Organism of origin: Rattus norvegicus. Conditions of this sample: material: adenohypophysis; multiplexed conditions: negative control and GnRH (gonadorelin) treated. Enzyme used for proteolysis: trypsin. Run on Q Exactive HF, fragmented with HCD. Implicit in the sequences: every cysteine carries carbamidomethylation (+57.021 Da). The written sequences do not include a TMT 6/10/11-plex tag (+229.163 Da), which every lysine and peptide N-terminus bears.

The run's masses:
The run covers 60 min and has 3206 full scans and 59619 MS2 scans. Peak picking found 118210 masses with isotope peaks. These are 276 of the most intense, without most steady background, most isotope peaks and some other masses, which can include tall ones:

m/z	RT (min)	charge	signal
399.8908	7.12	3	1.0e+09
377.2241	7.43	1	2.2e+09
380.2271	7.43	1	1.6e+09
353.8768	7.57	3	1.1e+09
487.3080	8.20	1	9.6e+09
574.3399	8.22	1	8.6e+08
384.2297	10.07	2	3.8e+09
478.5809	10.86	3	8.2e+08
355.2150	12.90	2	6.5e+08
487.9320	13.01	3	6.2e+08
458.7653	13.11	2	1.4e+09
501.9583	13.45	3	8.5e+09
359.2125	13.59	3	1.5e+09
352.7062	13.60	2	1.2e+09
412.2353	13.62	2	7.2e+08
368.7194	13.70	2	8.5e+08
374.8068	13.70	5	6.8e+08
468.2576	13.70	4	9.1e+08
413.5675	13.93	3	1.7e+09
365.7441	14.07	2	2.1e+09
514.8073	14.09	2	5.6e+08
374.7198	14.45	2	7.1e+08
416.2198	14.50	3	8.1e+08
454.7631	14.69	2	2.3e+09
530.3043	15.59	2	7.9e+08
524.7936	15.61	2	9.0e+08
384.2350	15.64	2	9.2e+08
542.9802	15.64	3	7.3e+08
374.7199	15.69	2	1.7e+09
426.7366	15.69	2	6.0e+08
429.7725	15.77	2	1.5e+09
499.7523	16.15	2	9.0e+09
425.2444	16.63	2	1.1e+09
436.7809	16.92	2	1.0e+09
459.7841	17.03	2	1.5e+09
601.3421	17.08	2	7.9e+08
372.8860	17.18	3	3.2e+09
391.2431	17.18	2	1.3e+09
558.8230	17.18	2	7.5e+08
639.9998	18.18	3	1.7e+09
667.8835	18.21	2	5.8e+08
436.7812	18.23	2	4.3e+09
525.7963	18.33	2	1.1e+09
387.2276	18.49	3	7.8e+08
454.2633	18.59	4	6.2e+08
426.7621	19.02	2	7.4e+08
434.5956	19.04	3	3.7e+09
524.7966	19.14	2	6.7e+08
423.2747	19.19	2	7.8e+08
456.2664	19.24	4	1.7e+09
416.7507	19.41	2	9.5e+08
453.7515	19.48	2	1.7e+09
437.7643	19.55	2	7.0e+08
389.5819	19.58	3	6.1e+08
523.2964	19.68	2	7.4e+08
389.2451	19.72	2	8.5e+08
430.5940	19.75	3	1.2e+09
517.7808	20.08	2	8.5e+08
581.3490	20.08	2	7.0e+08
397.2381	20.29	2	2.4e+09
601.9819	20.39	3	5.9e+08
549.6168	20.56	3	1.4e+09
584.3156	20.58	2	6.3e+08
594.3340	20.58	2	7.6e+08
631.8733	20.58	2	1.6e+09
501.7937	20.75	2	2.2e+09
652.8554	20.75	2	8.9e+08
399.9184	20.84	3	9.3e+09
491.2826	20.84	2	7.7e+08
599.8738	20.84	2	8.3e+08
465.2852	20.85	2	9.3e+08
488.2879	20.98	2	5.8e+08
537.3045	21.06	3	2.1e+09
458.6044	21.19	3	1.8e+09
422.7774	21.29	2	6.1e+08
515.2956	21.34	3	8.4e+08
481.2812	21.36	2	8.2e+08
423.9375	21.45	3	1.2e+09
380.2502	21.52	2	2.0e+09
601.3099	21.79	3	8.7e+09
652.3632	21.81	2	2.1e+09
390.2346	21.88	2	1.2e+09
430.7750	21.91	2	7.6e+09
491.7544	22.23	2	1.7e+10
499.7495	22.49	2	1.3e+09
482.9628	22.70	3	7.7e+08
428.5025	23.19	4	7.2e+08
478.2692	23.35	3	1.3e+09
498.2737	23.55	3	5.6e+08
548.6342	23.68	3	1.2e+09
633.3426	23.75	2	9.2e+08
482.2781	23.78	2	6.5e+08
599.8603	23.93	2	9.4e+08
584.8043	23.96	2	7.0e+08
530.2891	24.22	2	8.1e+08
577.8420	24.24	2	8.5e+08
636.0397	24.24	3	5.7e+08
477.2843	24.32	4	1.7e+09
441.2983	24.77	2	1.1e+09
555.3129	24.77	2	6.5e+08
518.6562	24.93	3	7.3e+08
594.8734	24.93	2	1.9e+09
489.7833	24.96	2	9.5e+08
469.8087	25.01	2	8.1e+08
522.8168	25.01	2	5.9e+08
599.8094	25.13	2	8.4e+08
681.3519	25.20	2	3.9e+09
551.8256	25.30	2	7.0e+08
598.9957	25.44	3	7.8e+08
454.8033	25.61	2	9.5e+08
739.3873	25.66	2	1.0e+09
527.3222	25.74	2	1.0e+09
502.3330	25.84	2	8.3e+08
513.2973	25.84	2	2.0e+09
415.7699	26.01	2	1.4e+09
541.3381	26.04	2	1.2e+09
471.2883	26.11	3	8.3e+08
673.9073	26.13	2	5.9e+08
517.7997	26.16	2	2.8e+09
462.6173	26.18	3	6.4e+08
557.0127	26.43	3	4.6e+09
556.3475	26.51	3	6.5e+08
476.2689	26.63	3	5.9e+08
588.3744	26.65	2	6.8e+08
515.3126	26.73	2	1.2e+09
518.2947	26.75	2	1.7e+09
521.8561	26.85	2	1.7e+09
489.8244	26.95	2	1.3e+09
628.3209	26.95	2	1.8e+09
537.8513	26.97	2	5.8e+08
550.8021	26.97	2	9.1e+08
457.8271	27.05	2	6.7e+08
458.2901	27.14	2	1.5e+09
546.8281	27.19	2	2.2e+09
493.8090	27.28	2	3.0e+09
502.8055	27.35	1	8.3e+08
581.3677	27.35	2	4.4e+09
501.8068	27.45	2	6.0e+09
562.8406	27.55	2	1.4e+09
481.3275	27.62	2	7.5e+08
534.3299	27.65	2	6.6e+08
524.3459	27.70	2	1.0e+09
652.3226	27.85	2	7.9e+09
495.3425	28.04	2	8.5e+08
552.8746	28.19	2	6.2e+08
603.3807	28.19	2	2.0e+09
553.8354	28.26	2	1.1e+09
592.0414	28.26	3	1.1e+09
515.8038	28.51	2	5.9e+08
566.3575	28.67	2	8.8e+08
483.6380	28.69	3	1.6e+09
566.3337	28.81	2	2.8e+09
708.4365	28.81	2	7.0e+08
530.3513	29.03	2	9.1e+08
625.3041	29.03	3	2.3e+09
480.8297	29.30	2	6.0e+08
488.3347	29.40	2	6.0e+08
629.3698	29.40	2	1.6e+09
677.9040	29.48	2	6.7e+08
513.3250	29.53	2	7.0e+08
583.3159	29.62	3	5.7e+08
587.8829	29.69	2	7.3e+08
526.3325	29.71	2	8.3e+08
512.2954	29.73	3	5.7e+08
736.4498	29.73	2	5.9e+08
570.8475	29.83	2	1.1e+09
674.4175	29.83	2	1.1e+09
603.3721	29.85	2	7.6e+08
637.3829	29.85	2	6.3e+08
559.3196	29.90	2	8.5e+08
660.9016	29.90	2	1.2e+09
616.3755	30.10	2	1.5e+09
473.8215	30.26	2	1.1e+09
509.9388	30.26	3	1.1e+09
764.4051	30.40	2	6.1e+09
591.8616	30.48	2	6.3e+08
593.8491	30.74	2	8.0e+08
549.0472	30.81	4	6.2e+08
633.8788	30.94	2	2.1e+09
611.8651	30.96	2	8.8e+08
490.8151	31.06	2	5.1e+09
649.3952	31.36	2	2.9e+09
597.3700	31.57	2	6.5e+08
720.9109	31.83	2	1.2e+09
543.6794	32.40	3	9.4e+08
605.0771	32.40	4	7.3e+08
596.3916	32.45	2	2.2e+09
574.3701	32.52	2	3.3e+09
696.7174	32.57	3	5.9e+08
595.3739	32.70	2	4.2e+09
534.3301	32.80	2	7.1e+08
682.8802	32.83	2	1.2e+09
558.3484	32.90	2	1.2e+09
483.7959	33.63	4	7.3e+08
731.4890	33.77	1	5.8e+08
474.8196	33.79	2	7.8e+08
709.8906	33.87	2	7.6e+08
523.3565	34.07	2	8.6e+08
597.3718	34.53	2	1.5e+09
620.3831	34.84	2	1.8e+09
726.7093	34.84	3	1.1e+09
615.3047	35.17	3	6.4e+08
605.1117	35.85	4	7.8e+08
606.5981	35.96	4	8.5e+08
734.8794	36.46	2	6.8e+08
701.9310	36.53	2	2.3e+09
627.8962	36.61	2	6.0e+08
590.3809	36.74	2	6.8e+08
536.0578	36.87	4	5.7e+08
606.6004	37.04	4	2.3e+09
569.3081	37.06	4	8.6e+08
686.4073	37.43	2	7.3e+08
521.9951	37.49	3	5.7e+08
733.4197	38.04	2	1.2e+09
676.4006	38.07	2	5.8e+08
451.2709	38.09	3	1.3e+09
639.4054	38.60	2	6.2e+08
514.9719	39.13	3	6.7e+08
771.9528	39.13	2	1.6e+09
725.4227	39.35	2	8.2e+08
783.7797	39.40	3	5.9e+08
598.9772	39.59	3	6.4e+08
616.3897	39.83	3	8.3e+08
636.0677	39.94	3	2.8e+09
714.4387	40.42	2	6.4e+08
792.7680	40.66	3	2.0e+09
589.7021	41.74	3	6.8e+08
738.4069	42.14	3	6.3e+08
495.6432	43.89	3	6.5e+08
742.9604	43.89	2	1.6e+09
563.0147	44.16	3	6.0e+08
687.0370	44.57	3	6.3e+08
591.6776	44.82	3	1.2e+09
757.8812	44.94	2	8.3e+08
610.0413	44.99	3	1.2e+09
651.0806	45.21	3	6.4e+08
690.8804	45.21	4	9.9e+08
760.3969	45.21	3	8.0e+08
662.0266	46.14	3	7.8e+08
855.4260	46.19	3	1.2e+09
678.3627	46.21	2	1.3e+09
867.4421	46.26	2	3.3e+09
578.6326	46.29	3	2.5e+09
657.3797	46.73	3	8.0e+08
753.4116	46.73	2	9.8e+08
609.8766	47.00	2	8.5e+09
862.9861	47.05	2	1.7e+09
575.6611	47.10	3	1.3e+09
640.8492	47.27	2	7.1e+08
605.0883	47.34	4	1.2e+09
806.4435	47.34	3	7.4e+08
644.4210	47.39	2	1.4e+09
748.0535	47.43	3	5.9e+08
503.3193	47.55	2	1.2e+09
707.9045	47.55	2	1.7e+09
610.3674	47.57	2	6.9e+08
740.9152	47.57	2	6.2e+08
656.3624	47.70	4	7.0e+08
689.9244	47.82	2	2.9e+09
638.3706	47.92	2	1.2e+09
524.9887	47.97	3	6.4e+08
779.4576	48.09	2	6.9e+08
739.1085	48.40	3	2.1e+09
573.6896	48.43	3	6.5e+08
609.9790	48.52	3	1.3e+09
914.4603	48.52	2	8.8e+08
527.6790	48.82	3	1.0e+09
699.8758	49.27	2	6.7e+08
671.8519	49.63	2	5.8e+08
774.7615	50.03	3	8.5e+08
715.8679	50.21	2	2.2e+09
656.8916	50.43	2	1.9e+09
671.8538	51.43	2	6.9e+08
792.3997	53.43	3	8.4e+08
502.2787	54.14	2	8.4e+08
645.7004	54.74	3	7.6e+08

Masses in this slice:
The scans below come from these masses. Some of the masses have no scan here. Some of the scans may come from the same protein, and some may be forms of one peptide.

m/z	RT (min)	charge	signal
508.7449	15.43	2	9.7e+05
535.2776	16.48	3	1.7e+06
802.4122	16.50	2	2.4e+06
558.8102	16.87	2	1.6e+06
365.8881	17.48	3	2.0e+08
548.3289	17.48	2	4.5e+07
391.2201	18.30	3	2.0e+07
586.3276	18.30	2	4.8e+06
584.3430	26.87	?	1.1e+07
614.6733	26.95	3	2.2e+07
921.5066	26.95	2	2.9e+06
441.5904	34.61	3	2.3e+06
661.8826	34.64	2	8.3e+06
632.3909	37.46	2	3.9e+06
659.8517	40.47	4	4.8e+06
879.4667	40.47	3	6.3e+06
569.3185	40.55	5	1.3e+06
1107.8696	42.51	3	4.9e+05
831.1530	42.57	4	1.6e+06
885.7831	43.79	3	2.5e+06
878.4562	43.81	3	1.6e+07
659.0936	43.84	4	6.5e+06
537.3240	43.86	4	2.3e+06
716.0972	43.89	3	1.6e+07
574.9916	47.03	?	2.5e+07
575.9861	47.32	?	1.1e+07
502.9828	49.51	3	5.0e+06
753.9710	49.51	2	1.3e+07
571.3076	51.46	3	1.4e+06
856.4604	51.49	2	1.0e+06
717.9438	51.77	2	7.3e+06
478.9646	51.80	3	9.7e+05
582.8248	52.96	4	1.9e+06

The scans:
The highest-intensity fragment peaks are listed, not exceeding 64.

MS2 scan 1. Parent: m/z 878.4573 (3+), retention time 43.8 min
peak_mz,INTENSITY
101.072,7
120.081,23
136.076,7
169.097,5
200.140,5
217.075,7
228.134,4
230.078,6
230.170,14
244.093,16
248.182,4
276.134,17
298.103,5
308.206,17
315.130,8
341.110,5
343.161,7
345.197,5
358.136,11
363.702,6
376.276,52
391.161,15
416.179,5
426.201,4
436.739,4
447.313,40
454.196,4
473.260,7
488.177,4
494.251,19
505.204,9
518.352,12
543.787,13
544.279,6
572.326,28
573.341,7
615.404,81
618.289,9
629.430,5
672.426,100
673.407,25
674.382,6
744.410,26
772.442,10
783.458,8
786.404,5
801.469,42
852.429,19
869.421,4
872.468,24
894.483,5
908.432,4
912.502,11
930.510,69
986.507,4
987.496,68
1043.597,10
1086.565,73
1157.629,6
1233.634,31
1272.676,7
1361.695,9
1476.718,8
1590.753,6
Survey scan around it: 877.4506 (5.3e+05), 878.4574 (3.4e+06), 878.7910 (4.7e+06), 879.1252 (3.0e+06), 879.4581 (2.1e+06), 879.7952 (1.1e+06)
Rank 1: DQVTAQDVFQDNIEEGPAAK (99%)
Protein: X-ray repair cross complementing 5 (Xrcc5, A0ABK0LB79)
Fragment annotation: 672.43: y5 | 615.40: y4 | 1086.57: b8 | 930.51: y7 | 987.50: b7 | 376.28: y1 | 801.47: y6 | 447.31: y2 | 1233.63: b9 | 572.33: b3 | 744.41: b5 | 872.47: b6 | 120.08: imm(F) | 276.13: int(FQ) | 308.21: y4 2+ | 244.09: int(QD) | 391.16: int(FQD) | 230.17: intact tag | 518.35: y3 | 912.50: y7-H2O | 358.14: int(QDN) | 1043.60: y8 | 505.20: int(FQDN) | 1361.70: b10 | 783.46: y6-H2O | 1476.72: b11 | 315.13: int(AQD) | 1272.68: y10 | 343.16: int(QDV) | 473.26: b2 | 101.07: imm(Q) | 230.08: int(DN) | 1590.75: b12 | 1157.63: y9 | 169.10: int(PA) | 416.18: int(TAQD) | 345.20: b1 | 200.14: int(QV-CO) | 228.13: int(QV)

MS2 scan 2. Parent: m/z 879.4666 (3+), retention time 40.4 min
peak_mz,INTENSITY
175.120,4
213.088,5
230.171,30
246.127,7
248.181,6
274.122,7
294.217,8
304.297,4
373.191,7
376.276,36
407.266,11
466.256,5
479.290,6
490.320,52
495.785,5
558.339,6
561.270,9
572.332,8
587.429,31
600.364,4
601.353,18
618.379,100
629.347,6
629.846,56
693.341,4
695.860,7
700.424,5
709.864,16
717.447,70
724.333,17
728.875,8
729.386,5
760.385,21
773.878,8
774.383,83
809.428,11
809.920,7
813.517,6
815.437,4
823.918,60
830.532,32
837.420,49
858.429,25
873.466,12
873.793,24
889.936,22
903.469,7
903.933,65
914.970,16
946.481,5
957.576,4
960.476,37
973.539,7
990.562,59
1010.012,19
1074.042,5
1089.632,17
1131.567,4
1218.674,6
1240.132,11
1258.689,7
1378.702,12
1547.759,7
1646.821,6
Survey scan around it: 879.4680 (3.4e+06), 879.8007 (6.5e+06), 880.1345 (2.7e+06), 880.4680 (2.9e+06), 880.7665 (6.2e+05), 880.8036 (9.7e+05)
Rank 1: KPEGSWDCEVCLVQNK (99%)
Protein: Nuclear pore complex protein Nup153 (Nup153, P49791)
Fragment annotation: 618.38: y3 | 774.38: b9 2+ | 717.45: y4 | 903.93: b11 2+ | 823.92: b10 2+ | 990.56: y6 | 629.85: b7 2+ | 490.32: y2 | 960.48: b12 2+ | 376.28: y1 | 830.53: y5 | 587.43: b1 | 230.17: intact tag | 873.79: p-NH3 3+ | 1010.01: b13 2+ | 601.35: y3-NH3 | 1089.63: y7 | 709.86: b8 2+ | 1378.70: y9 | 873.47: p-H2O 3+ | 407.27: b3 2+ | 294.22: b1 2+ | 572.33: b6 2+ | 274.12: int(SW) | 373.19: int(VCL) | 973.54: y6-NH3 | 1547.76: b9 | 1258.69: b7 | 479.29: b5 2+ | 813.52: b3 | 1646.82: b10 | 1218.67: y8 | 700.42: y4-NH3 | 1074.04: b14 2+ | 495.79: y6 2+ | 957.58: b5 | 600.36: y3-H2O

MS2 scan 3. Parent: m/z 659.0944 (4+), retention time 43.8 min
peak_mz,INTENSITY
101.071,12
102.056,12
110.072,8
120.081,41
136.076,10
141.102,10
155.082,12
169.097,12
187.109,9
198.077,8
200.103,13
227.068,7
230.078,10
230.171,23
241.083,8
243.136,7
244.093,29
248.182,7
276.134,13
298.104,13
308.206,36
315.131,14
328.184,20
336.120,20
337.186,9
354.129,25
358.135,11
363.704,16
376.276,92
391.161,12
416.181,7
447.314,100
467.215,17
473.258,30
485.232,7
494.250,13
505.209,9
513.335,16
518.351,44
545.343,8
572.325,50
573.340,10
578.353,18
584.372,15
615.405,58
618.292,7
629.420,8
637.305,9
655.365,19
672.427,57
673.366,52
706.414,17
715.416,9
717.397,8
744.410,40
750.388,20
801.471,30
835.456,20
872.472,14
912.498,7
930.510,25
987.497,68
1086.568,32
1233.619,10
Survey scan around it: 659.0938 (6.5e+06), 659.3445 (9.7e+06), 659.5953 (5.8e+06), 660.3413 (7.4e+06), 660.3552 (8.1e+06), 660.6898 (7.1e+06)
The same neutral mass as scan 1, in a different charge state and at about the same time. The peaks in common include scan 1's y1, y2, y3, y4, y4 2+, y5, y6 and y7.
Rank 1: DQVTAQDVFQDNIEEGPAAK (99%)
Protein: X-ray repair cross complementing 5 (Xrcc5, A0ABK0LB79)
Fragment annotation: 447.31: y2 | 376.28: y1 | 987.50: b7 | 615.41: y4 | 672.43: y5 | 572.33: b3 | 518.35: y3 | 120.08: imm(F) | 744.41: b5 | 308.21: y4 2+ | 1086.57: b8 | 801.47: y6 | 473.26: b2 | 244.09: int(QD) | 930.51: y7 | 230.17: intact tag | 655.37: b4-H2O | 872.47: b6 | 315.13: int(AQD) | 276.13: int(FQ) | 200.10: int(AQ) | 102.06: imm(E) | 101.07: imm(Q) | 155.08: int(GP) | 391.16: int(FQD) | 169.10: int(PA) | 358.14: int(QDN) | 141.10: int(PA-CO) | 230.08: int(DN) | 243.14: int(IE) | 416.18: int(TAQD) | 912.50: y7-H2O

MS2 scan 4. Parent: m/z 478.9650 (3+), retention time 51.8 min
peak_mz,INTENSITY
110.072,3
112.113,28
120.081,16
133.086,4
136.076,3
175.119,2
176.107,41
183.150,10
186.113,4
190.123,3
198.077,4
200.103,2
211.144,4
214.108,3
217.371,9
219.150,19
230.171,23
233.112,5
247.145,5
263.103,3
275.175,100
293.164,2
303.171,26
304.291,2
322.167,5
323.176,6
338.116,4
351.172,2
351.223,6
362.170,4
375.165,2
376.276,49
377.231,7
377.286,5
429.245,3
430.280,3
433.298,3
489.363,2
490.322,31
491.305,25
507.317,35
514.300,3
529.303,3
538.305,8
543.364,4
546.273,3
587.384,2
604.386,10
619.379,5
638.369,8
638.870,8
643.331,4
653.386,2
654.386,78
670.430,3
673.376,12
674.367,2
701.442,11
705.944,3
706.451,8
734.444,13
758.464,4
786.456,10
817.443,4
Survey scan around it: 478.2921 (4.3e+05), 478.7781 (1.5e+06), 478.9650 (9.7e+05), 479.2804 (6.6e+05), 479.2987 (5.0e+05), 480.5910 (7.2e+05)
Rank 1: FLPFPIDK (99%)
Protein: X-ray repair cross complementing 5 (Xrcc5, A0ABK0LB79)
Fragment annotation: 376.28: y1 | 490.32: b2 | 491.31: y2 | 230.17: intact tag | 120.08: imm(F) | 734.44: b4 | 701.44: y4 | 604.39: y3 | 706.45: a4 | 351.22: y4 2+

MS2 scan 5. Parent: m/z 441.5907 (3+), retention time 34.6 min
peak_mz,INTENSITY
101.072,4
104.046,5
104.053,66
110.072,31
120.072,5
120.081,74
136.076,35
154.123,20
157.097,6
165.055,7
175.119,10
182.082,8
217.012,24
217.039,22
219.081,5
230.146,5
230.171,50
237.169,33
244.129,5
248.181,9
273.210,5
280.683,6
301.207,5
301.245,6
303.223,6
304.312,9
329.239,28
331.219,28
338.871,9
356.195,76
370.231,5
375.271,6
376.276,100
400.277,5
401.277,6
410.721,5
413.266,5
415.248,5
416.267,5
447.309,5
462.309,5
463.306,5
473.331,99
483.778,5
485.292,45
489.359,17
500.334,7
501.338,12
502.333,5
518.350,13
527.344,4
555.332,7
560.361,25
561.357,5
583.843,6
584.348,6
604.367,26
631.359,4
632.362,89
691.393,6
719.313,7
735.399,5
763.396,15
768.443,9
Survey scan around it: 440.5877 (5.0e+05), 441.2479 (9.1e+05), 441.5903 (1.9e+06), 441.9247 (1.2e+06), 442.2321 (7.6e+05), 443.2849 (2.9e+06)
Rank 1: TPGFMSPK (99%)
Protein: Nuclear pore complex protein Nup153 (Nup153, P49791)
Fragment annotation: 376.28: y1 | 473.33: y2 | 632.36: b4 | 120.08: imm(F) | 104.05: imm(M) | 230.17: intact tag | 485.29: b3 | 237.17: y2 2+ | 331.22: b1 | 604.37: a4 | 560.36: y3 | 763.40: b5 | 303.22: a1 | 691.39: y4 | 280.68: y3 2+ | 219.08: int(MS) | 400.28: a2

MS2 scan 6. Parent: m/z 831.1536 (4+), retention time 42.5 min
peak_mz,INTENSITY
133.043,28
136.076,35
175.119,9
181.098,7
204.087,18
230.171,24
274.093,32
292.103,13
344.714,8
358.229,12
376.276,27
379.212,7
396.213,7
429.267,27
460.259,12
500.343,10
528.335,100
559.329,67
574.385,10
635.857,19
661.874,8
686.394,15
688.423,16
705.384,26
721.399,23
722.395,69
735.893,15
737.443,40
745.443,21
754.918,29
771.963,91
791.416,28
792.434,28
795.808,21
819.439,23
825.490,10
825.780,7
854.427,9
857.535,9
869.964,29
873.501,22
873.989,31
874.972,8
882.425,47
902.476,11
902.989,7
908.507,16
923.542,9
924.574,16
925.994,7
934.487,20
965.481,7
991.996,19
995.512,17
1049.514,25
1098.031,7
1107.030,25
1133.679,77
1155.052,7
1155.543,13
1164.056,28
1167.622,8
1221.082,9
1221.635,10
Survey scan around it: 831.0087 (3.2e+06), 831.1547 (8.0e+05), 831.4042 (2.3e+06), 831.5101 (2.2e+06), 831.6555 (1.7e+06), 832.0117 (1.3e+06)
Rank 1: ETVYCLNDDDETEVSKEDTIQGFR (99%)
Protein: X-ray repair cross complementing 5 (Xrcc5, A0ABK0LB79)
Fragment annotation: 722.40: b4 | 559.33: b3 | 882.43: b5 | 136.08: imm(Y) | 754.92: y11 2+ | 869.96: y13 2+ | 1164.06: y18 2+ | 133.04: imm(C(cam)) | 705.38: y10 2+ | 1107.03: y17 2+ | 1049.51: y16 2+ | 230.17: intact tag | 721.40: y6 | 819.44: y12 2+ | 934.49: y14 2+ | 992.00: y15 2+ | 995.51: b6 | 1155.54: y18-NH3 2+ | 460.26: b2 | 175.12: y1 | 854.43: a5 | 661.87: y9 2+ | 379.21: y3 | 965.48: y8 | 1098.03: y17-H2O 2+ | 1155.05: y18-H2O 2+
Likely interfering peptide: QAVPISVPTYK (2+), giving 376.28: y1 | 429.27: b2 | 528.34: b3 | 737.44: y4 | 923.54: y6 | 924.57: b7 | 1133.68: y8

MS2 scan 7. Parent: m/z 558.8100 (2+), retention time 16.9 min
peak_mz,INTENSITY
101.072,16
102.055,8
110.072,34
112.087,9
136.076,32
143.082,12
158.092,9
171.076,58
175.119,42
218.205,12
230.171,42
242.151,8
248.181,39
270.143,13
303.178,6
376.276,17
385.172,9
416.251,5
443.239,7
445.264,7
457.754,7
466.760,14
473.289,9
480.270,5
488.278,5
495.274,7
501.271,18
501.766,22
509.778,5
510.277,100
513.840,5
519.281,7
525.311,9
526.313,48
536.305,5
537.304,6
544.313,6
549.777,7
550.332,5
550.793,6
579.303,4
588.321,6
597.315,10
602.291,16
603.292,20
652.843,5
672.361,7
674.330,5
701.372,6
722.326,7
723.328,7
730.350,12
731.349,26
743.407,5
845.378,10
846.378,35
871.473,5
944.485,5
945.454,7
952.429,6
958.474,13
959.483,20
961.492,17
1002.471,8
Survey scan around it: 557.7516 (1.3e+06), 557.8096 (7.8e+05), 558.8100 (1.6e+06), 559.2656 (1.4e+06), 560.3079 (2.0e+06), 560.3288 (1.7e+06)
Rank 1: WQQAQAR (90%)
Protein: Bridge-like lipid transfer protein family member 3A (Bltp3a, A0A8I5ZTR4)
Fragment annotation: 175.12: y1 | 230.17: intact tag | 101.07: imm(Q) | 112.09: imm(R-NH3) | 158.09: y1-NH3 | 672.36: b3 | 544.31: b2 | 701.37: y6 | 743.41: b4 | 416.25: b1 | 871.47: b5

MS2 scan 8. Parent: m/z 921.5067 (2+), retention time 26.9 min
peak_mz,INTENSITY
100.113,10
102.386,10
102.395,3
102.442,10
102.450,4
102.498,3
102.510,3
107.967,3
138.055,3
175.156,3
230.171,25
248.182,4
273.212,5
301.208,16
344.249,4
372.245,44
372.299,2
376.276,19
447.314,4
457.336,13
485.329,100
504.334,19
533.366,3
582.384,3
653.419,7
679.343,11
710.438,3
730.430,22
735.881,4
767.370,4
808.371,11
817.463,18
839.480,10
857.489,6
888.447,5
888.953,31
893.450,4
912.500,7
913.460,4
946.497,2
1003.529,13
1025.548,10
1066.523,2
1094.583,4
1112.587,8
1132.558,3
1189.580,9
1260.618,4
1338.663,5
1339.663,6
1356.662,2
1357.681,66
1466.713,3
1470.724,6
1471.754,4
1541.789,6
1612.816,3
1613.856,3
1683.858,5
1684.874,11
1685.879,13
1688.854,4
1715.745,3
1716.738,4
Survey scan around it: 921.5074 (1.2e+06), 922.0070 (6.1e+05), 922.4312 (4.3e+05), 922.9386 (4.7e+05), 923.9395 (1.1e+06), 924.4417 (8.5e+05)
Rank 1: AALPAGEGESPEGAK (99%)
Protein: Amphiphysin (Amph, O08838)
Fragment annotation: 485.33: b3 | 1357.68: y12 | 372.25: b2 | 230.17: intact tag | 730.43: y5 | 376.28: y1 | 504.33: y3 | 817.46: y6 | 301.21: b1 | 1003.53: y8 | 457.34: a3 | 679.34: y12 2+ | 1025.55: b9 | 839.48: b7 | 1189.58: y10 | 1112.59: b10 | 653.42: b5 | 912.50: p-H2O 2+ | 1339.66: y12-H2O | 1541.79: y14 | 1338.66: b12 | 273.21: a1 | 344.25: a2 | 735.88: y13 2+ | 1094.58: b10-H2O | 1260.62: y11 | 447.31: y2 | 710.44: b6 | 1132.56: y9 | 1466.71: b14 | 582.38: b4 | 946.50: y7

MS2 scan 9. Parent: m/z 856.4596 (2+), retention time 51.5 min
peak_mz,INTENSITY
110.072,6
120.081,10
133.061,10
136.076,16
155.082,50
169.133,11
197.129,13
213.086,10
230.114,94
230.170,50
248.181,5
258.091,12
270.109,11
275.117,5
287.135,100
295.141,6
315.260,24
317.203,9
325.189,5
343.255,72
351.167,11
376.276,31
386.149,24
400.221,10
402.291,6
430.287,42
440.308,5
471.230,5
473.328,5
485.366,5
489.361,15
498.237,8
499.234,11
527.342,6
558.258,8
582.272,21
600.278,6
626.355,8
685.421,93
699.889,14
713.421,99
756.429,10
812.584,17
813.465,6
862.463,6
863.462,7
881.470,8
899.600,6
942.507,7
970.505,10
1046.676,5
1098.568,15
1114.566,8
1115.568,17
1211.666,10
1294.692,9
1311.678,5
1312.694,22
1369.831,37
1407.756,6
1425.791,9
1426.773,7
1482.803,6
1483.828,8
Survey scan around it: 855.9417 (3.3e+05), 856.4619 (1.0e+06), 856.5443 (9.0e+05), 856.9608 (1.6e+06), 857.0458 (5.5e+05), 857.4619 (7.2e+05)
Rank 1: SLPWPCQLTIGPN (99%)
Protein: X-ray repair cross complementing 5 (Xrcc5, A0ABK0LB79)
Fragment annotation: 287.14: y3 | 713.42: b4 | 230.11: y2 | 685.42: a4 | 155.08: int(GP) | 230.17: intact tag | 430.29: b2 | 386.15: int(PCQ) | 1312.69: b9 | 1098.57: b7 | 258.09: int(PC) | 270.11: y3-NH3 | 499.23: int(PCQL) | 970.51: b6 | 133.06: y1 | 400.22: y4 | 213.09: y2-NH3 | 1294.69: b9-H2O | 317.20: b1 | 1425.79: b10 | 942.51: a6 | 402.29: a2 | 1482.80: b11 | 527.34: b3

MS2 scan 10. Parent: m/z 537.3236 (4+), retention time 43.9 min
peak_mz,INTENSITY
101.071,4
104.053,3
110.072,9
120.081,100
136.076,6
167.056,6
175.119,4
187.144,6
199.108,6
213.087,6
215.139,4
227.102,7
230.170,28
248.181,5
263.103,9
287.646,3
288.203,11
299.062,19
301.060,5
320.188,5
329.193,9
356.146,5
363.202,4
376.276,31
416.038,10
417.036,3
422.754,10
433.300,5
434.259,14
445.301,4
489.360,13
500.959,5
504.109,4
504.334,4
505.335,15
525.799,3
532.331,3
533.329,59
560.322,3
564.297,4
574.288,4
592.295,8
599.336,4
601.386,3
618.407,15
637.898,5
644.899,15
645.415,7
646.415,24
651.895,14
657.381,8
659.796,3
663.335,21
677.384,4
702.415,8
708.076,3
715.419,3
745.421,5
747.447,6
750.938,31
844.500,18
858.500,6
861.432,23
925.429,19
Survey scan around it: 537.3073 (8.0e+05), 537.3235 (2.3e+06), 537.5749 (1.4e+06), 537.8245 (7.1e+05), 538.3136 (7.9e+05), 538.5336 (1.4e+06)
Rank 1: FGVLPDSKPEEIK (99%)
Protein: Nuclear pore complex protein Nup153 (Nup153, P49791)
Fragment annotation: 120.08: imm(F) | 533.33: b3 | 376.28: y1 | 750.94: y9 2+ | 230.17: intact tag | 646.42: b4 | 844.50: y5 | 618.41: y3 | 644.90: y7 2+ | 505.34: a3 | 434.26: b2 | 651.90: b8 2+ | 489.36: y2 | 422.75: y5 2+ | 657.38: int(PDSK) | 702.42: y8 2+ | 227.10: int(PE) | 747.45: y4 | 213.09: int(PD) | 199.11: int(PE-CO) | 858.50: b6 | 356.15: int(PEE) | 500.96: y9 3+ | 445.30: int(SK) | 560.32: int(DSK) | 601.39: y6 2+

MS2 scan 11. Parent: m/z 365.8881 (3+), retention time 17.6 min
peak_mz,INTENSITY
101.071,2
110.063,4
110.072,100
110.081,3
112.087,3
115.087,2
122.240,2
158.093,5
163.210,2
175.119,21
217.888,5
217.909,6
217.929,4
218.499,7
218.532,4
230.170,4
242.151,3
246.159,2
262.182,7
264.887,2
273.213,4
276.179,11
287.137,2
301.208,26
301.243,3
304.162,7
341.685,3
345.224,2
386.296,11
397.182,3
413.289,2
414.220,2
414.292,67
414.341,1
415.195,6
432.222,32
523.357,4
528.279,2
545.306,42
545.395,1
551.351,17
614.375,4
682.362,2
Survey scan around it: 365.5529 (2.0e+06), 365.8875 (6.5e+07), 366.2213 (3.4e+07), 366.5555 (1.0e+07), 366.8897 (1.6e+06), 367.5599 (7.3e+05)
Rank 1: ALHLQER (90%); or ALHIQER (5%)
The sequence fits with Ile and with Leu.
Protein: X-ray repair cross complementing 5 (Xrcc5, A0ABK0LB79)
Fragment annotation (top candidate): 110.07: imm(H) | 414.29: b2 | 545.31: y4 | 432.22: y3 | 301.21: b1 | 175.12: y1 | 551.35: b3 | 276.18: b3 2+ | 386.30: a2 | 304.16: y2 | 415.20: y3-NH3 | 158.09: y1-NH3 | 230.17: intact tag | 273.21: a1 | 523.36: a3 | 242.15: int(LQ) | 341.69: y5 2+ | 112.09: imm(R-NH3) | 682.36: y5 | 287.14: y2-NH3 | 101.07: imm(Q) | 528.28: y4-NH3

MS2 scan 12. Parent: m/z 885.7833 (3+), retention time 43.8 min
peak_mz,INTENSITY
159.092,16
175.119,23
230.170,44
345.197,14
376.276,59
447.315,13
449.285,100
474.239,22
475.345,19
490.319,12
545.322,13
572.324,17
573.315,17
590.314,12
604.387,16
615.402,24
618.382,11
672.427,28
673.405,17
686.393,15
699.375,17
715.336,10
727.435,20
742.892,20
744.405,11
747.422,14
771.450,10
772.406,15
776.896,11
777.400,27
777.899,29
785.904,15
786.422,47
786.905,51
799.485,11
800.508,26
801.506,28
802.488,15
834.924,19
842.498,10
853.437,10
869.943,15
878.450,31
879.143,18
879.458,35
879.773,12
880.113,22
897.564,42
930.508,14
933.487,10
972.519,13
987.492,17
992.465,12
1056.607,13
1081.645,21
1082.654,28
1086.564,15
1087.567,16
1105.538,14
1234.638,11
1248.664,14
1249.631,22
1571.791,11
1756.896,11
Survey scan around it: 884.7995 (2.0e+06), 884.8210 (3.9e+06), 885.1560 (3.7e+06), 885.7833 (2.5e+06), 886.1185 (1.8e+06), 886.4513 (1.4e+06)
Against scan 1, the neutral mass is about 21.98 Da heavier. Recurring here: scan 1's b5, b7, b8, y1, y2, y4, y5 and y7.
Rank 1: DQVTAQDVFQDNIEEGPAAK with a sodium ion in place of a proton (+21.982 Da) (unlocalised) (90%)
Protein: X-ray repair cross complementing 5 (Xrcc5, A0ABK0LB79)
Fragment annotation: 376.28: y1 | 230.17: intact tag | 672.43: y5 | 615.40: y4 | 880.11: p-NH3 3+ | 834.92: y13 2+ | 987.49: b7 | 572.32: b3 | 1087.57: b8 13C | 1086.56: b8 | 930.51: y7 | 345.20: b1 | 447.32: y2 | 879.77: p-H2O 3+ | 744.41: b5

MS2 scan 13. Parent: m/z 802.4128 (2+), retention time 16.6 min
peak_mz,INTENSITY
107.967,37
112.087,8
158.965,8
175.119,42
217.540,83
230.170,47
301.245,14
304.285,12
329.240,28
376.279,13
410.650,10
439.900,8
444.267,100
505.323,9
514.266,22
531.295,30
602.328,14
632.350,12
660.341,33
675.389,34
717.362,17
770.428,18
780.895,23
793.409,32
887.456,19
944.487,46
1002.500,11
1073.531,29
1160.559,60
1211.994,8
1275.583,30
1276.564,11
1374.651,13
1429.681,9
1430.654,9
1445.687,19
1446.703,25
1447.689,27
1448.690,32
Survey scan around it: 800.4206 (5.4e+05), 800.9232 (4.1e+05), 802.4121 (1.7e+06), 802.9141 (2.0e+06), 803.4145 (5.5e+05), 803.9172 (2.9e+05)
Rank 1: VDSEGPSTAPSATR (99%)
Protein: Multiple myeloma tumor-associated protein 2 homolog (Mmtag2, Q5M9I6)
Fragment annotation: 444.27: b2 | 1160.56: y12 | 230.17: intact tag | 944.49: y10 | 175.12: y1 | 660.34: b4 | 793.41: p-H2O 2+ | 531.30: b3 | 1275.58: y13 | 1073.53: b9 | 329.24: b1 | 514.27: y5-NH3 | 887.46: y9 | 717.36: b5 | 301.25: a1 | 602.33: y6 | 632.35: a4 | 1002.50: b8 | 112.09: imm(R-NH3)

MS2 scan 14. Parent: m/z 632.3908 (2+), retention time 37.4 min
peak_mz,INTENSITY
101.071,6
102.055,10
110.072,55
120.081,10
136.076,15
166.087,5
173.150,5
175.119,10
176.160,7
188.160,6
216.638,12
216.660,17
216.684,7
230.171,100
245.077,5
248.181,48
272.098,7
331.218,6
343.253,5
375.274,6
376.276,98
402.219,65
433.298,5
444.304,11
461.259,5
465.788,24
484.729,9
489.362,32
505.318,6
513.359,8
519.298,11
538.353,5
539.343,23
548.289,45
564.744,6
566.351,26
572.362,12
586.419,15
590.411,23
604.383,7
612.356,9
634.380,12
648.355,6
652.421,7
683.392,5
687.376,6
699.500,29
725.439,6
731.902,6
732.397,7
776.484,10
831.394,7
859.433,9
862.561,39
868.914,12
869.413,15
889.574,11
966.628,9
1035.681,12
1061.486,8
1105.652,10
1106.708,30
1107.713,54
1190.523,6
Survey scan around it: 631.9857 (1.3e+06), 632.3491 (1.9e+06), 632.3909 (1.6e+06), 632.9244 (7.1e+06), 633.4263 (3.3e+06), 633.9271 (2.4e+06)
Rank 1: GDPLIYK (90%)
Protein: AP-4 complex subunit mu-1 (Ap4m1, Q2PWT8)
Fragment annotation: 230.17: intact tag | 376.28: y1 | 402.22: b2 | 862.56: y5 | 539.34: y2 | 136.08: imm(Y) | 612.36: b4 | 652.42: y3 | 725.44: b5

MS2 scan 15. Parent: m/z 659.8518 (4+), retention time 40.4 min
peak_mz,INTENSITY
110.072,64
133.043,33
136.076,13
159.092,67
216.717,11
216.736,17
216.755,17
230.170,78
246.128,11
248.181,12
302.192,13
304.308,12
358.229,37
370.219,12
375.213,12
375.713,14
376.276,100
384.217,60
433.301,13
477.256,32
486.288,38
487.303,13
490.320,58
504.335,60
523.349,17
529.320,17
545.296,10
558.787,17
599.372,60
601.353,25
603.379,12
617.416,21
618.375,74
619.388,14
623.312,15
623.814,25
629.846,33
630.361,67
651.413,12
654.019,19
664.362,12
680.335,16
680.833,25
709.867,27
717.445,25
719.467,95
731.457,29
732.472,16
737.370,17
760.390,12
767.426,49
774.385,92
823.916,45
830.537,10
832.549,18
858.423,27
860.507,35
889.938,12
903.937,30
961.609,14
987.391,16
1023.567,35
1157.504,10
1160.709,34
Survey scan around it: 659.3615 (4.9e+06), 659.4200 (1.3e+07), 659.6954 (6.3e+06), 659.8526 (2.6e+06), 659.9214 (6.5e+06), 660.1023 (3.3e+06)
The same neutral mass as scan 2, in a different charge state and at about the same time. Recurring here: scan 2's b9 2+, b10 2+, b11 2+, y1, y2, y3, y4 and y5.
Rank 1: KPEGSWDCEVCLVQNK (99%)
Protein: Nuclear pore complex protein Nup153 (Nup153, P49791)
Fragment annotation: 376.28: y1 | 774.39: b9 2+ | 230.17: intact tag | 618.38: y3 | 159.09: imm(W) | 490.32: y2 | 823.92: b10 2+ | 133.04: imm(C(cam)) | 629.85: b7 2+ | 903.94: b11 2+ | 709.87: b8 2+ | 717.45: y4 | 601.35: y3-NH3 | 830.54: y5

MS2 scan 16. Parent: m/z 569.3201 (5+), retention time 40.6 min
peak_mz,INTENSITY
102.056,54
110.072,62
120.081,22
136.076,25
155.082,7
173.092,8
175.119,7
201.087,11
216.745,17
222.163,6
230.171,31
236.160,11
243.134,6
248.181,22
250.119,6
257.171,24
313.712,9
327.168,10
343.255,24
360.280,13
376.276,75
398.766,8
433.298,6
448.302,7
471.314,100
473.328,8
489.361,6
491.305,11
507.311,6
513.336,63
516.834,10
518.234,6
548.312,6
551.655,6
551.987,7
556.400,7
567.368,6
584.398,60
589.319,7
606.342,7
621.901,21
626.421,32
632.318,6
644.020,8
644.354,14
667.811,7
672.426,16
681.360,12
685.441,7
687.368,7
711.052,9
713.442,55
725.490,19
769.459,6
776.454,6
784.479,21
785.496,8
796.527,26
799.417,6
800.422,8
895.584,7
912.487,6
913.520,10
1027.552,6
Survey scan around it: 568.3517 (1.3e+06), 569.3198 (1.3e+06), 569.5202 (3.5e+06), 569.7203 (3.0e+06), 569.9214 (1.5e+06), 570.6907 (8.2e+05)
Rank 1: LQLEAENYDGHTPLHVAVIHK (99%)
Protein: NF-kappa-B inhibitor beta (Nfkbib, Q9JIA3)
Fragment annotation: 471.31: b2 | 376.28: y1 | 513.34: y2 | 110.07: imm(H) | 584.40: b3 | 713.44: b4 | 102.06: imm(E) | 626.42: y3 | 230.17: intact tag | 796.53: y5 | 136.08: imm(Y) | 343.26: b1 | 257.17: y2 2+ | 784.48: b5 | 621.90: y9 2+ | 725.49: y4 | 672.43: y10 2+ | 644.35: y15 3+ 13C | 201.09: int(EA) | 913.52: b6 | 516.83: y7 2+ | 313.71: y3 2+ | 173.09: int(EA-CO) | 644.02: y15 3+ | 398.77: y5 2+ | 556.40: a3 | 551.99: y13 3+ 13C | 448.30: y6 2+ | 685.44: a4 | 769.46: y12 2+ | 243.13: int(LE) | 551.66: y13 3+ | 567.37: b3-NH3

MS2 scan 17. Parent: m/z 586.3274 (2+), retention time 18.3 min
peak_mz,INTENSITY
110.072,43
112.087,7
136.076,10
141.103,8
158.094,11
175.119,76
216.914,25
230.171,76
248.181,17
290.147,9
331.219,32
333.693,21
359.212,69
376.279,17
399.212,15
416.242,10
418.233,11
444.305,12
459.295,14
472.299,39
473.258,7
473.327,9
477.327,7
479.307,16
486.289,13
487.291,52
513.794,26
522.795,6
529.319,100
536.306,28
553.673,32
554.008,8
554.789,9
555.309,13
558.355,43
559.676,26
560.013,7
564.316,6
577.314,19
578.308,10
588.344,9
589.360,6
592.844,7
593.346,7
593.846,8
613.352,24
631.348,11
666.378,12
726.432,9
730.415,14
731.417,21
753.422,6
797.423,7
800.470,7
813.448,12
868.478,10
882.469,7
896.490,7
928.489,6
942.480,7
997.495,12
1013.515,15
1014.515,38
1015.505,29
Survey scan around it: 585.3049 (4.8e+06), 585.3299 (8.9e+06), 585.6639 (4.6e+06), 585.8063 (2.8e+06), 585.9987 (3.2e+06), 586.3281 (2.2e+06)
Rank 1: EGIHMVTR (98%)
Protein: X-ray repair cross complementing 5 (Xrcc5, A0ABK0LB79)
Fragment annotation: 529.32: b3 | 175.12: y1 | 230.17: intact tag | 359.21: b1 | 110.07: imm(H) | 331.22: a1 | 333.69: b4 2+ | 577.31: p-H2O 2+ | 399.21: b5 2+ | 813.45: y7 | 666.38: b4 | 158.09: y1-NH3 | 416.24: b2 | 797.42: b5 | 112.09: imm(R-NH3) | 896.49: b6

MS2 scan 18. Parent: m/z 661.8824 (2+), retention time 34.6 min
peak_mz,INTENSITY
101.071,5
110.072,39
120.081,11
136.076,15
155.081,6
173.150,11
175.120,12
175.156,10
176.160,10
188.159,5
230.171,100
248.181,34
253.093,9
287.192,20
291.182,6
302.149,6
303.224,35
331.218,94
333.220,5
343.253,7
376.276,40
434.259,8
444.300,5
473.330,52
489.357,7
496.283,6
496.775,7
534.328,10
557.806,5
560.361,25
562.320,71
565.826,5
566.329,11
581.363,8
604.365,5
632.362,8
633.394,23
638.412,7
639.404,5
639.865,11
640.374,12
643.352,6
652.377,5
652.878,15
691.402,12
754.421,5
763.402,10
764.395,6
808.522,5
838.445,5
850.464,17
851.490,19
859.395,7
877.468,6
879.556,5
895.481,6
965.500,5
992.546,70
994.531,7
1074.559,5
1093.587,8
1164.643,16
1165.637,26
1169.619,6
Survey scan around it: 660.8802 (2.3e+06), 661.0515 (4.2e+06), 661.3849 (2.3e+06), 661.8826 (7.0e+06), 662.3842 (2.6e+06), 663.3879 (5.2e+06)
The same neutral mass as scan 5, in a different charge state and at about the same time. The peaks in common include scan 5's b1, b4, b5, y1, y2, y3 and y4.
Rank 1: TPGFMSPK (99%)
Protein: Nuclear pore complex protein Nup153 (Nup153, P49791)
Fragment annotation: 230.17: intact tag | 331.22: b1 | 992.55: y7 | 473.33: y2 | 376.28: y1 | 303.22: a1 | 560.36: y3 | 652.88: p-H2O 2+ | 691.40: y4 | 120.08: imm(F) | 763.40: b5 | 632.36: b4 | 496.78: y7 2+ | 302.15: int(PGF) | 604.37: a4

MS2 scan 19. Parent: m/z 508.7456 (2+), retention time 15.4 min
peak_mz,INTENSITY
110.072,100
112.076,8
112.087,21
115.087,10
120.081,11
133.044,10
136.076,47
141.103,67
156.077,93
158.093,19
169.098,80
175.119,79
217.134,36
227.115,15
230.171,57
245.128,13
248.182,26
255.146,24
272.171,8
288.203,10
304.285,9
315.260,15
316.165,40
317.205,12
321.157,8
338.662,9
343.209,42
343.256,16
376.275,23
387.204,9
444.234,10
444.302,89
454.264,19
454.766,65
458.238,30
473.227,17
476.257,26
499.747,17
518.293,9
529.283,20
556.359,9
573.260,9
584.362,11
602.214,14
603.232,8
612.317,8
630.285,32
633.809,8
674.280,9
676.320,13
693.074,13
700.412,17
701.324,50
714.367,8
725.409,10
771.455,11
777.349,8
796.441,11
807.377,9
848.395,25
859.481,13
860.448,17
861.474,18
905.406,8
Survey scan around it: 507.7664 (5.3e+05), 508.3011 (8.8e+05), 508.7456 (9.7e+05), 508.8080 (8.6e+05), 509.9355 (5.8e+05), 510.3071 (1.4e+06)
Rank 1: unknown

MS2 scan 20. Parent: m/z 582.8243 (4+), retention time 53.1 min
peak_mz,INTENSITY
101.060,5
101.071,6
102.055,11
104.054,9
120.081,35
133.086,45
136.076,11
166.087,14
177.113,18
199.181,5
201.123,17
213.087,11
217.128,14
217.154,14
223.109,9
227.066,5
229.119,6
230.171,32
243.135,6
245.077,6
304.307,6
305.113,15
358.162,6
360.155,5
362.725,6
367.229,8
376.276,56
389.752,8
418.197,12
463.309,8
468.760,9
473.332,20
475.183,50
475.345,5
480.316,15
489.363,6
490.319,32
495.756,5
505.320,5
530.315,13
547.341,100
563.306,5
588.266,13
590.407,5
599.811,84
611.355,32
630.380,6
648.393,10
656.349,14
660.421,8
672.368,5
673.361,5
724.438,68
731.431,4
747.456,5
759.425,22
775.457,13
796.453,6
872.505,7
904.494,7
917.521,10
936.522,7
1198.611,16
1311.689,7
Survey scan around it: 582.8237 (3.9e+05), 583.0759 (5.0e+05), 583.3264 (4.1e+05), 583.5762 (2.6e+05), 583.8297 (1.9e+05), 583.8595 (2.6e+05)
Rank 1: HLMLPDFDLLEDIGNK (99%)
Protein: X-ray repair cross complementing 5 (Xrcc5, A0ABK0LB79)
Fragment annotation: 547.34: y3 | 599.81: b8 2+ | 724.44: b4 | 376.28: y1 | 475.18: int(PDFD) | 120.08: imm(F) | 230.17: intact tag | 611.36: b3 | 490.32: y2 | 201.12: int(DL-CO) | 1198.61: b8 | 480.32: b2 | 656.35: b9 2+ | 530.32: y3-NH3 | 588.27: int(PDFDL) | 775.46: y5 | 213.09: int(PD) | 102.06: imm(E) | 104.05: imm(M) | 468.76: b6 2+ | 660.42: y4 | 367.23: b1 | 904.49: y6 | 936.52: b6 | 1311.69: b9 | 243.14: int(LE) | 229.12: int(DL) | 358.16: int(LED) | 245.08: int(ED) | 362.73: b4 2+ | 360.16: int(PDF) | 227.07: int(ED-H2O)

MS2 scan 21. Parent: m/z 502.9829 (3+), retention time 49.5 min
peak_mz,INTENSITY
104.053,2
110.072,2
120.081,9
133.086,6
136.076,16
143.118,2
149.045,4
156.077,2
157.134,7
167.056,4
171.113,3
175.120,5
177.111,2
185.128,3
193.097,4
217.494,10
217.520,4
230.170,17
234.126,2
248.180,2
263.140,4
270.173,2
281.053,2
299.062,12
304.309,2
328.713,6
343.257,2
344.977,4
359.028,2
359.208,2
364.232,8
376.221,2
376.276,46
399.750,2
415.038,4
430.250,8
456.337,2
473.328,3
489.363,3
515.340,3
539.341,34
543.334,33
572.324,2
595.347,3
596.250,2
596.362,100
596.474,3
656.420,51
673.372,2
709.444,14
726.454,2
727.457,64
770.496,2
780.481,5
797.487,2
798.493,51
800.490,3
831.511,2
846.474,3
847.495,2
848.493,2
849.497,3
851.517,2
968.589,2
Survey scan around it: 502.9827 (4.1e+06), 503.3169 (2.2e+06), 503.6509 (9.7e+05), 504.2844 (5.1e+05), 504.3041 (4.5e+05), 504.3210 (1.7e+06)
Rank 1: EALLAALGYK (99%)
Protein: Multiple myeloma tumor-associated protein 2 homolog (Mmtag2, Q5M9I6)
Fragment annotation: 596.36: y3 | 727.46: b5 | 656.42: b4 | 798.49: b6 | 376.28: y1 | 539.34: y2 | 543.33: b3 | 230.17: intact tag | 136.08: imm(Y) | 709.44: y4 | 430.25: b2 | 157.13: int(AL-CO) | 780.48: y5 | 185.13: int(AL) | 171.11: int(LG) | 515.34: a3 | 770.50: a6 | 968.59: b8 | 359.21: b1 | 851.52: y6 | 270.17: y2 2+ | 143.12: int(LG-CO)

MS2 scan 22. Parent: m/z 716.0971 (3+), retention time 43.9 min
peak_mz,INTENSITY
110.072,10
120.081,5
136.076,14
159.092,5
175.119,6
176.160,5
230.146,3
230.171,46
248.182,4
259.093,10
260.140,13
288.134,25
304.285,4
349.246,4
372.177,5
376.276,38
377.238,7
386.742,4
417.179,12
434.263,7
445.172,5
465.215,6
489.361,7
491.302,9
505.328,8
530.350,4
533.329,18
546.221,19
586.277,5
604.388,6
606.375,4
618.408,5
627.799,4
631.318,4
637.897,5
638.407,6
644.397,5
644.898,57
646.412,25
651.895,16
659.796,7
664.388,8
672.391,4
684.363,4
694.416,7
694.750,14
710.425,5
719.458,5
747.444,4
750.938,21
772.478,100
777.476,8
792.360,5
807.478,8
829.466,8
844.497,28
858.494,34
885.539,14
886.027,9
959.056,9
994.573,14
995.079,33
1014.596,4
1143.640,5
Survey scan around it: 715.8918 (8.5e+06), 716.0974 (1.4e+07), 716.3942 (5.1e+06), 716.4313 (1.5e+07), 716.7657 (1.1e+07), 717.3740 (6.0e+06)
The same neutral mass as scan 10, at another charge and at about the same time. Shared peaks include scan 10's b8 2+, y1, y2, y3, y4, y5, y7 2+ and y9 2+.
Rank 1: FGVLPDSKPEEIK (99%)
Protein: Nuclear pore complex protein Nup153 (Nup153, P49791)
Fragment annotation: 644.90: y7 2+ | 230.17: intact tag | 376.28: y1 | 858.49: b6 | 844.50: y5 | 646.41: b4 | 750.94: y9 2+ | 533.33: b3 | 651.90: b8 2+ | 807.48: y10 2+ | 505.33: a3 | 829.47: b11 2+ | 377.24: b1 | 489.36: y2 | 434.26: b2 | 120.08: imm(F) | 618.41: y3 | 372.18: int(EEI) | 710.43: p-NH3 3+ | 349.25: a1 | 747.44: y4

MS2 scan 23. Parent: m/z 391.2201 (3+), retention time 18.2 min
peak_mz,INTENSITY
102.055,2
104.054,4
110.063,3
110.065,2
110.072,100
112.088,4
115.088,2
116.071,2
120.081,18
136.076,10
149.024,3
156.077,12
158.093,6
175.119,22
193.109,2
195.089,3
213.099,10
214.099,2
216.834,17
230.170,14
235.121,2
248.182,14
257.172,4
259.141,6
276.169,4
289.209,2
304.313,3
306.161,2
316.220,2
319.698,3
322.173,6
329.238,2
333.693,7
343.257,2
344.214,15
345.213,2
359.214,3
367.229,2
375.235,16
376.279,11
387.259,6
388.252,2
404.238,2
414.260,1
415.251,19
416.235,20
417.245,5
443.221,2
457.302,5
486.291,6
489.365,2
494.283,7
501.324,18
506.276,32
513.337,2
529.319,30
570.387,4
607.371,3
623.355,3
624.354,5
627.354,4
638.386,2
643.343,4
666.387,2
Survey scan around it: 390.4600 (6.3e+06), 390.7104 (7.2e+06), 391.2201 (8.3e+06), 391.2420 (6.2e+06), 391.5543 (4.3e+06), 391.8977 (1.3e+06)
The same neutral mass as scan 17, at another charge and at about the same time. Recurring here: that scan's b1, b2, b3, b4, b4 2+ and y1.
Rank 1: EGIHMVTR (99%)
Protein: X-ray repair cross complementing 5 (Xrcc5, A0ABK0LB79)
Fragment annotation: 110.07: imm(H) | 506.28: y4 | 529.32: b3 | 175.12: y1 | 416.24: b2 | 501.32: a3 | 375.24: y3 | 230.17: intact tag | 333.69: b4 2+ | 322.17: y5 2+ | 158.09: y1-NH3 | 259.14: y2-NH3 | 104.05: imm(M) | 276.17: y2 | 643.34: y5 | 112.09: imm(R-NH3) | 359.21: b1 | 666.39: b4 | 638.39: a4 | 102.06: imm(E)

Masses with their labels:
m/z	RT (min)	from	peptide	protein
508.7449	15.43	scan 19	unlabelled	-
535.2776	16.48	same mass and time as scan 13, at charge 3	VDSEGPSTAPSATR	Mmtag2
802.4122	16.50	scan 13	VDSEGPSTAPSATR	Mmtag2
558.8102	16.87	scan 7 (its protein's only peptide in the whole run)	WQQAQAR	Bltp3a (rests on one peptide)
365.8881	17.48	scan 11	ALHLQER	Xrcc5
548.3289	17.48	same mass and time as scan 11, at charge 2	ALHLQER	Xrcc5
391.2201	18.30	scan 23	EGIHMVTR	Xrcc5
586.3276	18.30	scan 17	EGIHMVTR	Xrcc5
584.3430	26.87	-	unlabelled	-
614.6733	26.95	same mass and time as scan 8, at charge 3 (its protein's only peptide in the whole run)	AALPAGEGESPEGAK	Amph (rests on one peptide)
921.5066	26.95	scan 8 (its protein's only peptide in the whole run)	AALPAGEGESPEGAK	Amph (rests on one peptide)
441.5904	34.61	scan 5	TPGFMSPK	Nup153
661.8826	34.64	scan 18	TPGFMSPK	Nup153
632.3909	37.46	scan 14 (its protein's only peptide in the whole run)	GDPLIYK	Ap4m1 (rests on one peptide)
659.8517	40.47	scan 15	KPEGSWDCEVCLVQNK	Nup153
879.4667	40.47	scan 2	KPEGSWDCEVCLVQNK	Nup153
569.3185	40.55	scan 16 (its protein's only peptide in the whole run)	LQLEAENYDGHTPLHVAVIHK	Nfkbib (rests on one peptide)
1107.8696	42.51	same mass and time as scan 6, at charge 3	ETVYCLNDDDETEVSKEDTIQGFR	Xrcc5
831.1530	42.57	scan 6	ETVYCLNDDDETEVSKEDTIQGFR	Xrcc5
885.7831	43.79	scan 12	DQVTAQDVFQDNIEEGPAAK plus a sodium ion in place of a proton (+21.982 Da), site not determined	Xrcc5
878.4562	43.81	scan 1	DQVTAQDVFQDNIEEGPAAK	Xrcc5
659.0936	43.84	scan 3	DQVTAQDVFQDNIEEGPAAK	Xrcc5
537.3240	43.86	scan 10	FGVLPDSKPEEIK	Nup153
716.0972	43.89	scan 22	FGVLPDSKPEEIK	Nup153
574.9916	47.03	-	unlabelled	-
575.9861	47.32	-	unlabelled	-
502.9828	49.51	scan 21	EALLAALGYK	Mmtag2
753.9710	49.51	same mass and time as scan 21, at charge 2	EALLAALGYK	Mmtag2
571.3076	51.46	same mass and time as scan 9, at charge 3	SLPWPCQLTIGPN	Xrcc5
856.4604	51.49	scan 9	SLPWPCQLTIGPN	Xrcc5
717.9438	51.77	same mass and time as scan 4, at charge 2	FLPFPIDK	Xrcc5
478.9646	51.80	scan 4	FLPFPIDK	Xrcc5
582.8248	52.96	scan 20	HLMLPDFDLLEDIGNK	Xrcc5

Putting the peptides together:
- Scans 1, 3, 4, 6, 9, 11, 12, 17, 20 and 23: 7 peptides of X-ray repair cross complementing 5 (Xrcc5, A0ABK0LB79). These scans cover residues 226-241, 308-315, 347-354, 388-400, 436-459, 642-648 and 691-710 of its 876 residues.
- Scans 2, 5, 10, 15, 18 and 22: 3 peptides of Nuclear pore complex protein Nup153 (Nup153, P49791). These scans cover residues 614-621, 845-860 and 954-966 of its 1468 residues.
- Scans 13 and 21: 2 peptides of Multiple myeloma tumor-associated protein 2 homolog (Mmtag2, Q5M9I6). These scans cover residues 76-85 and 153-166 of its 260 residues.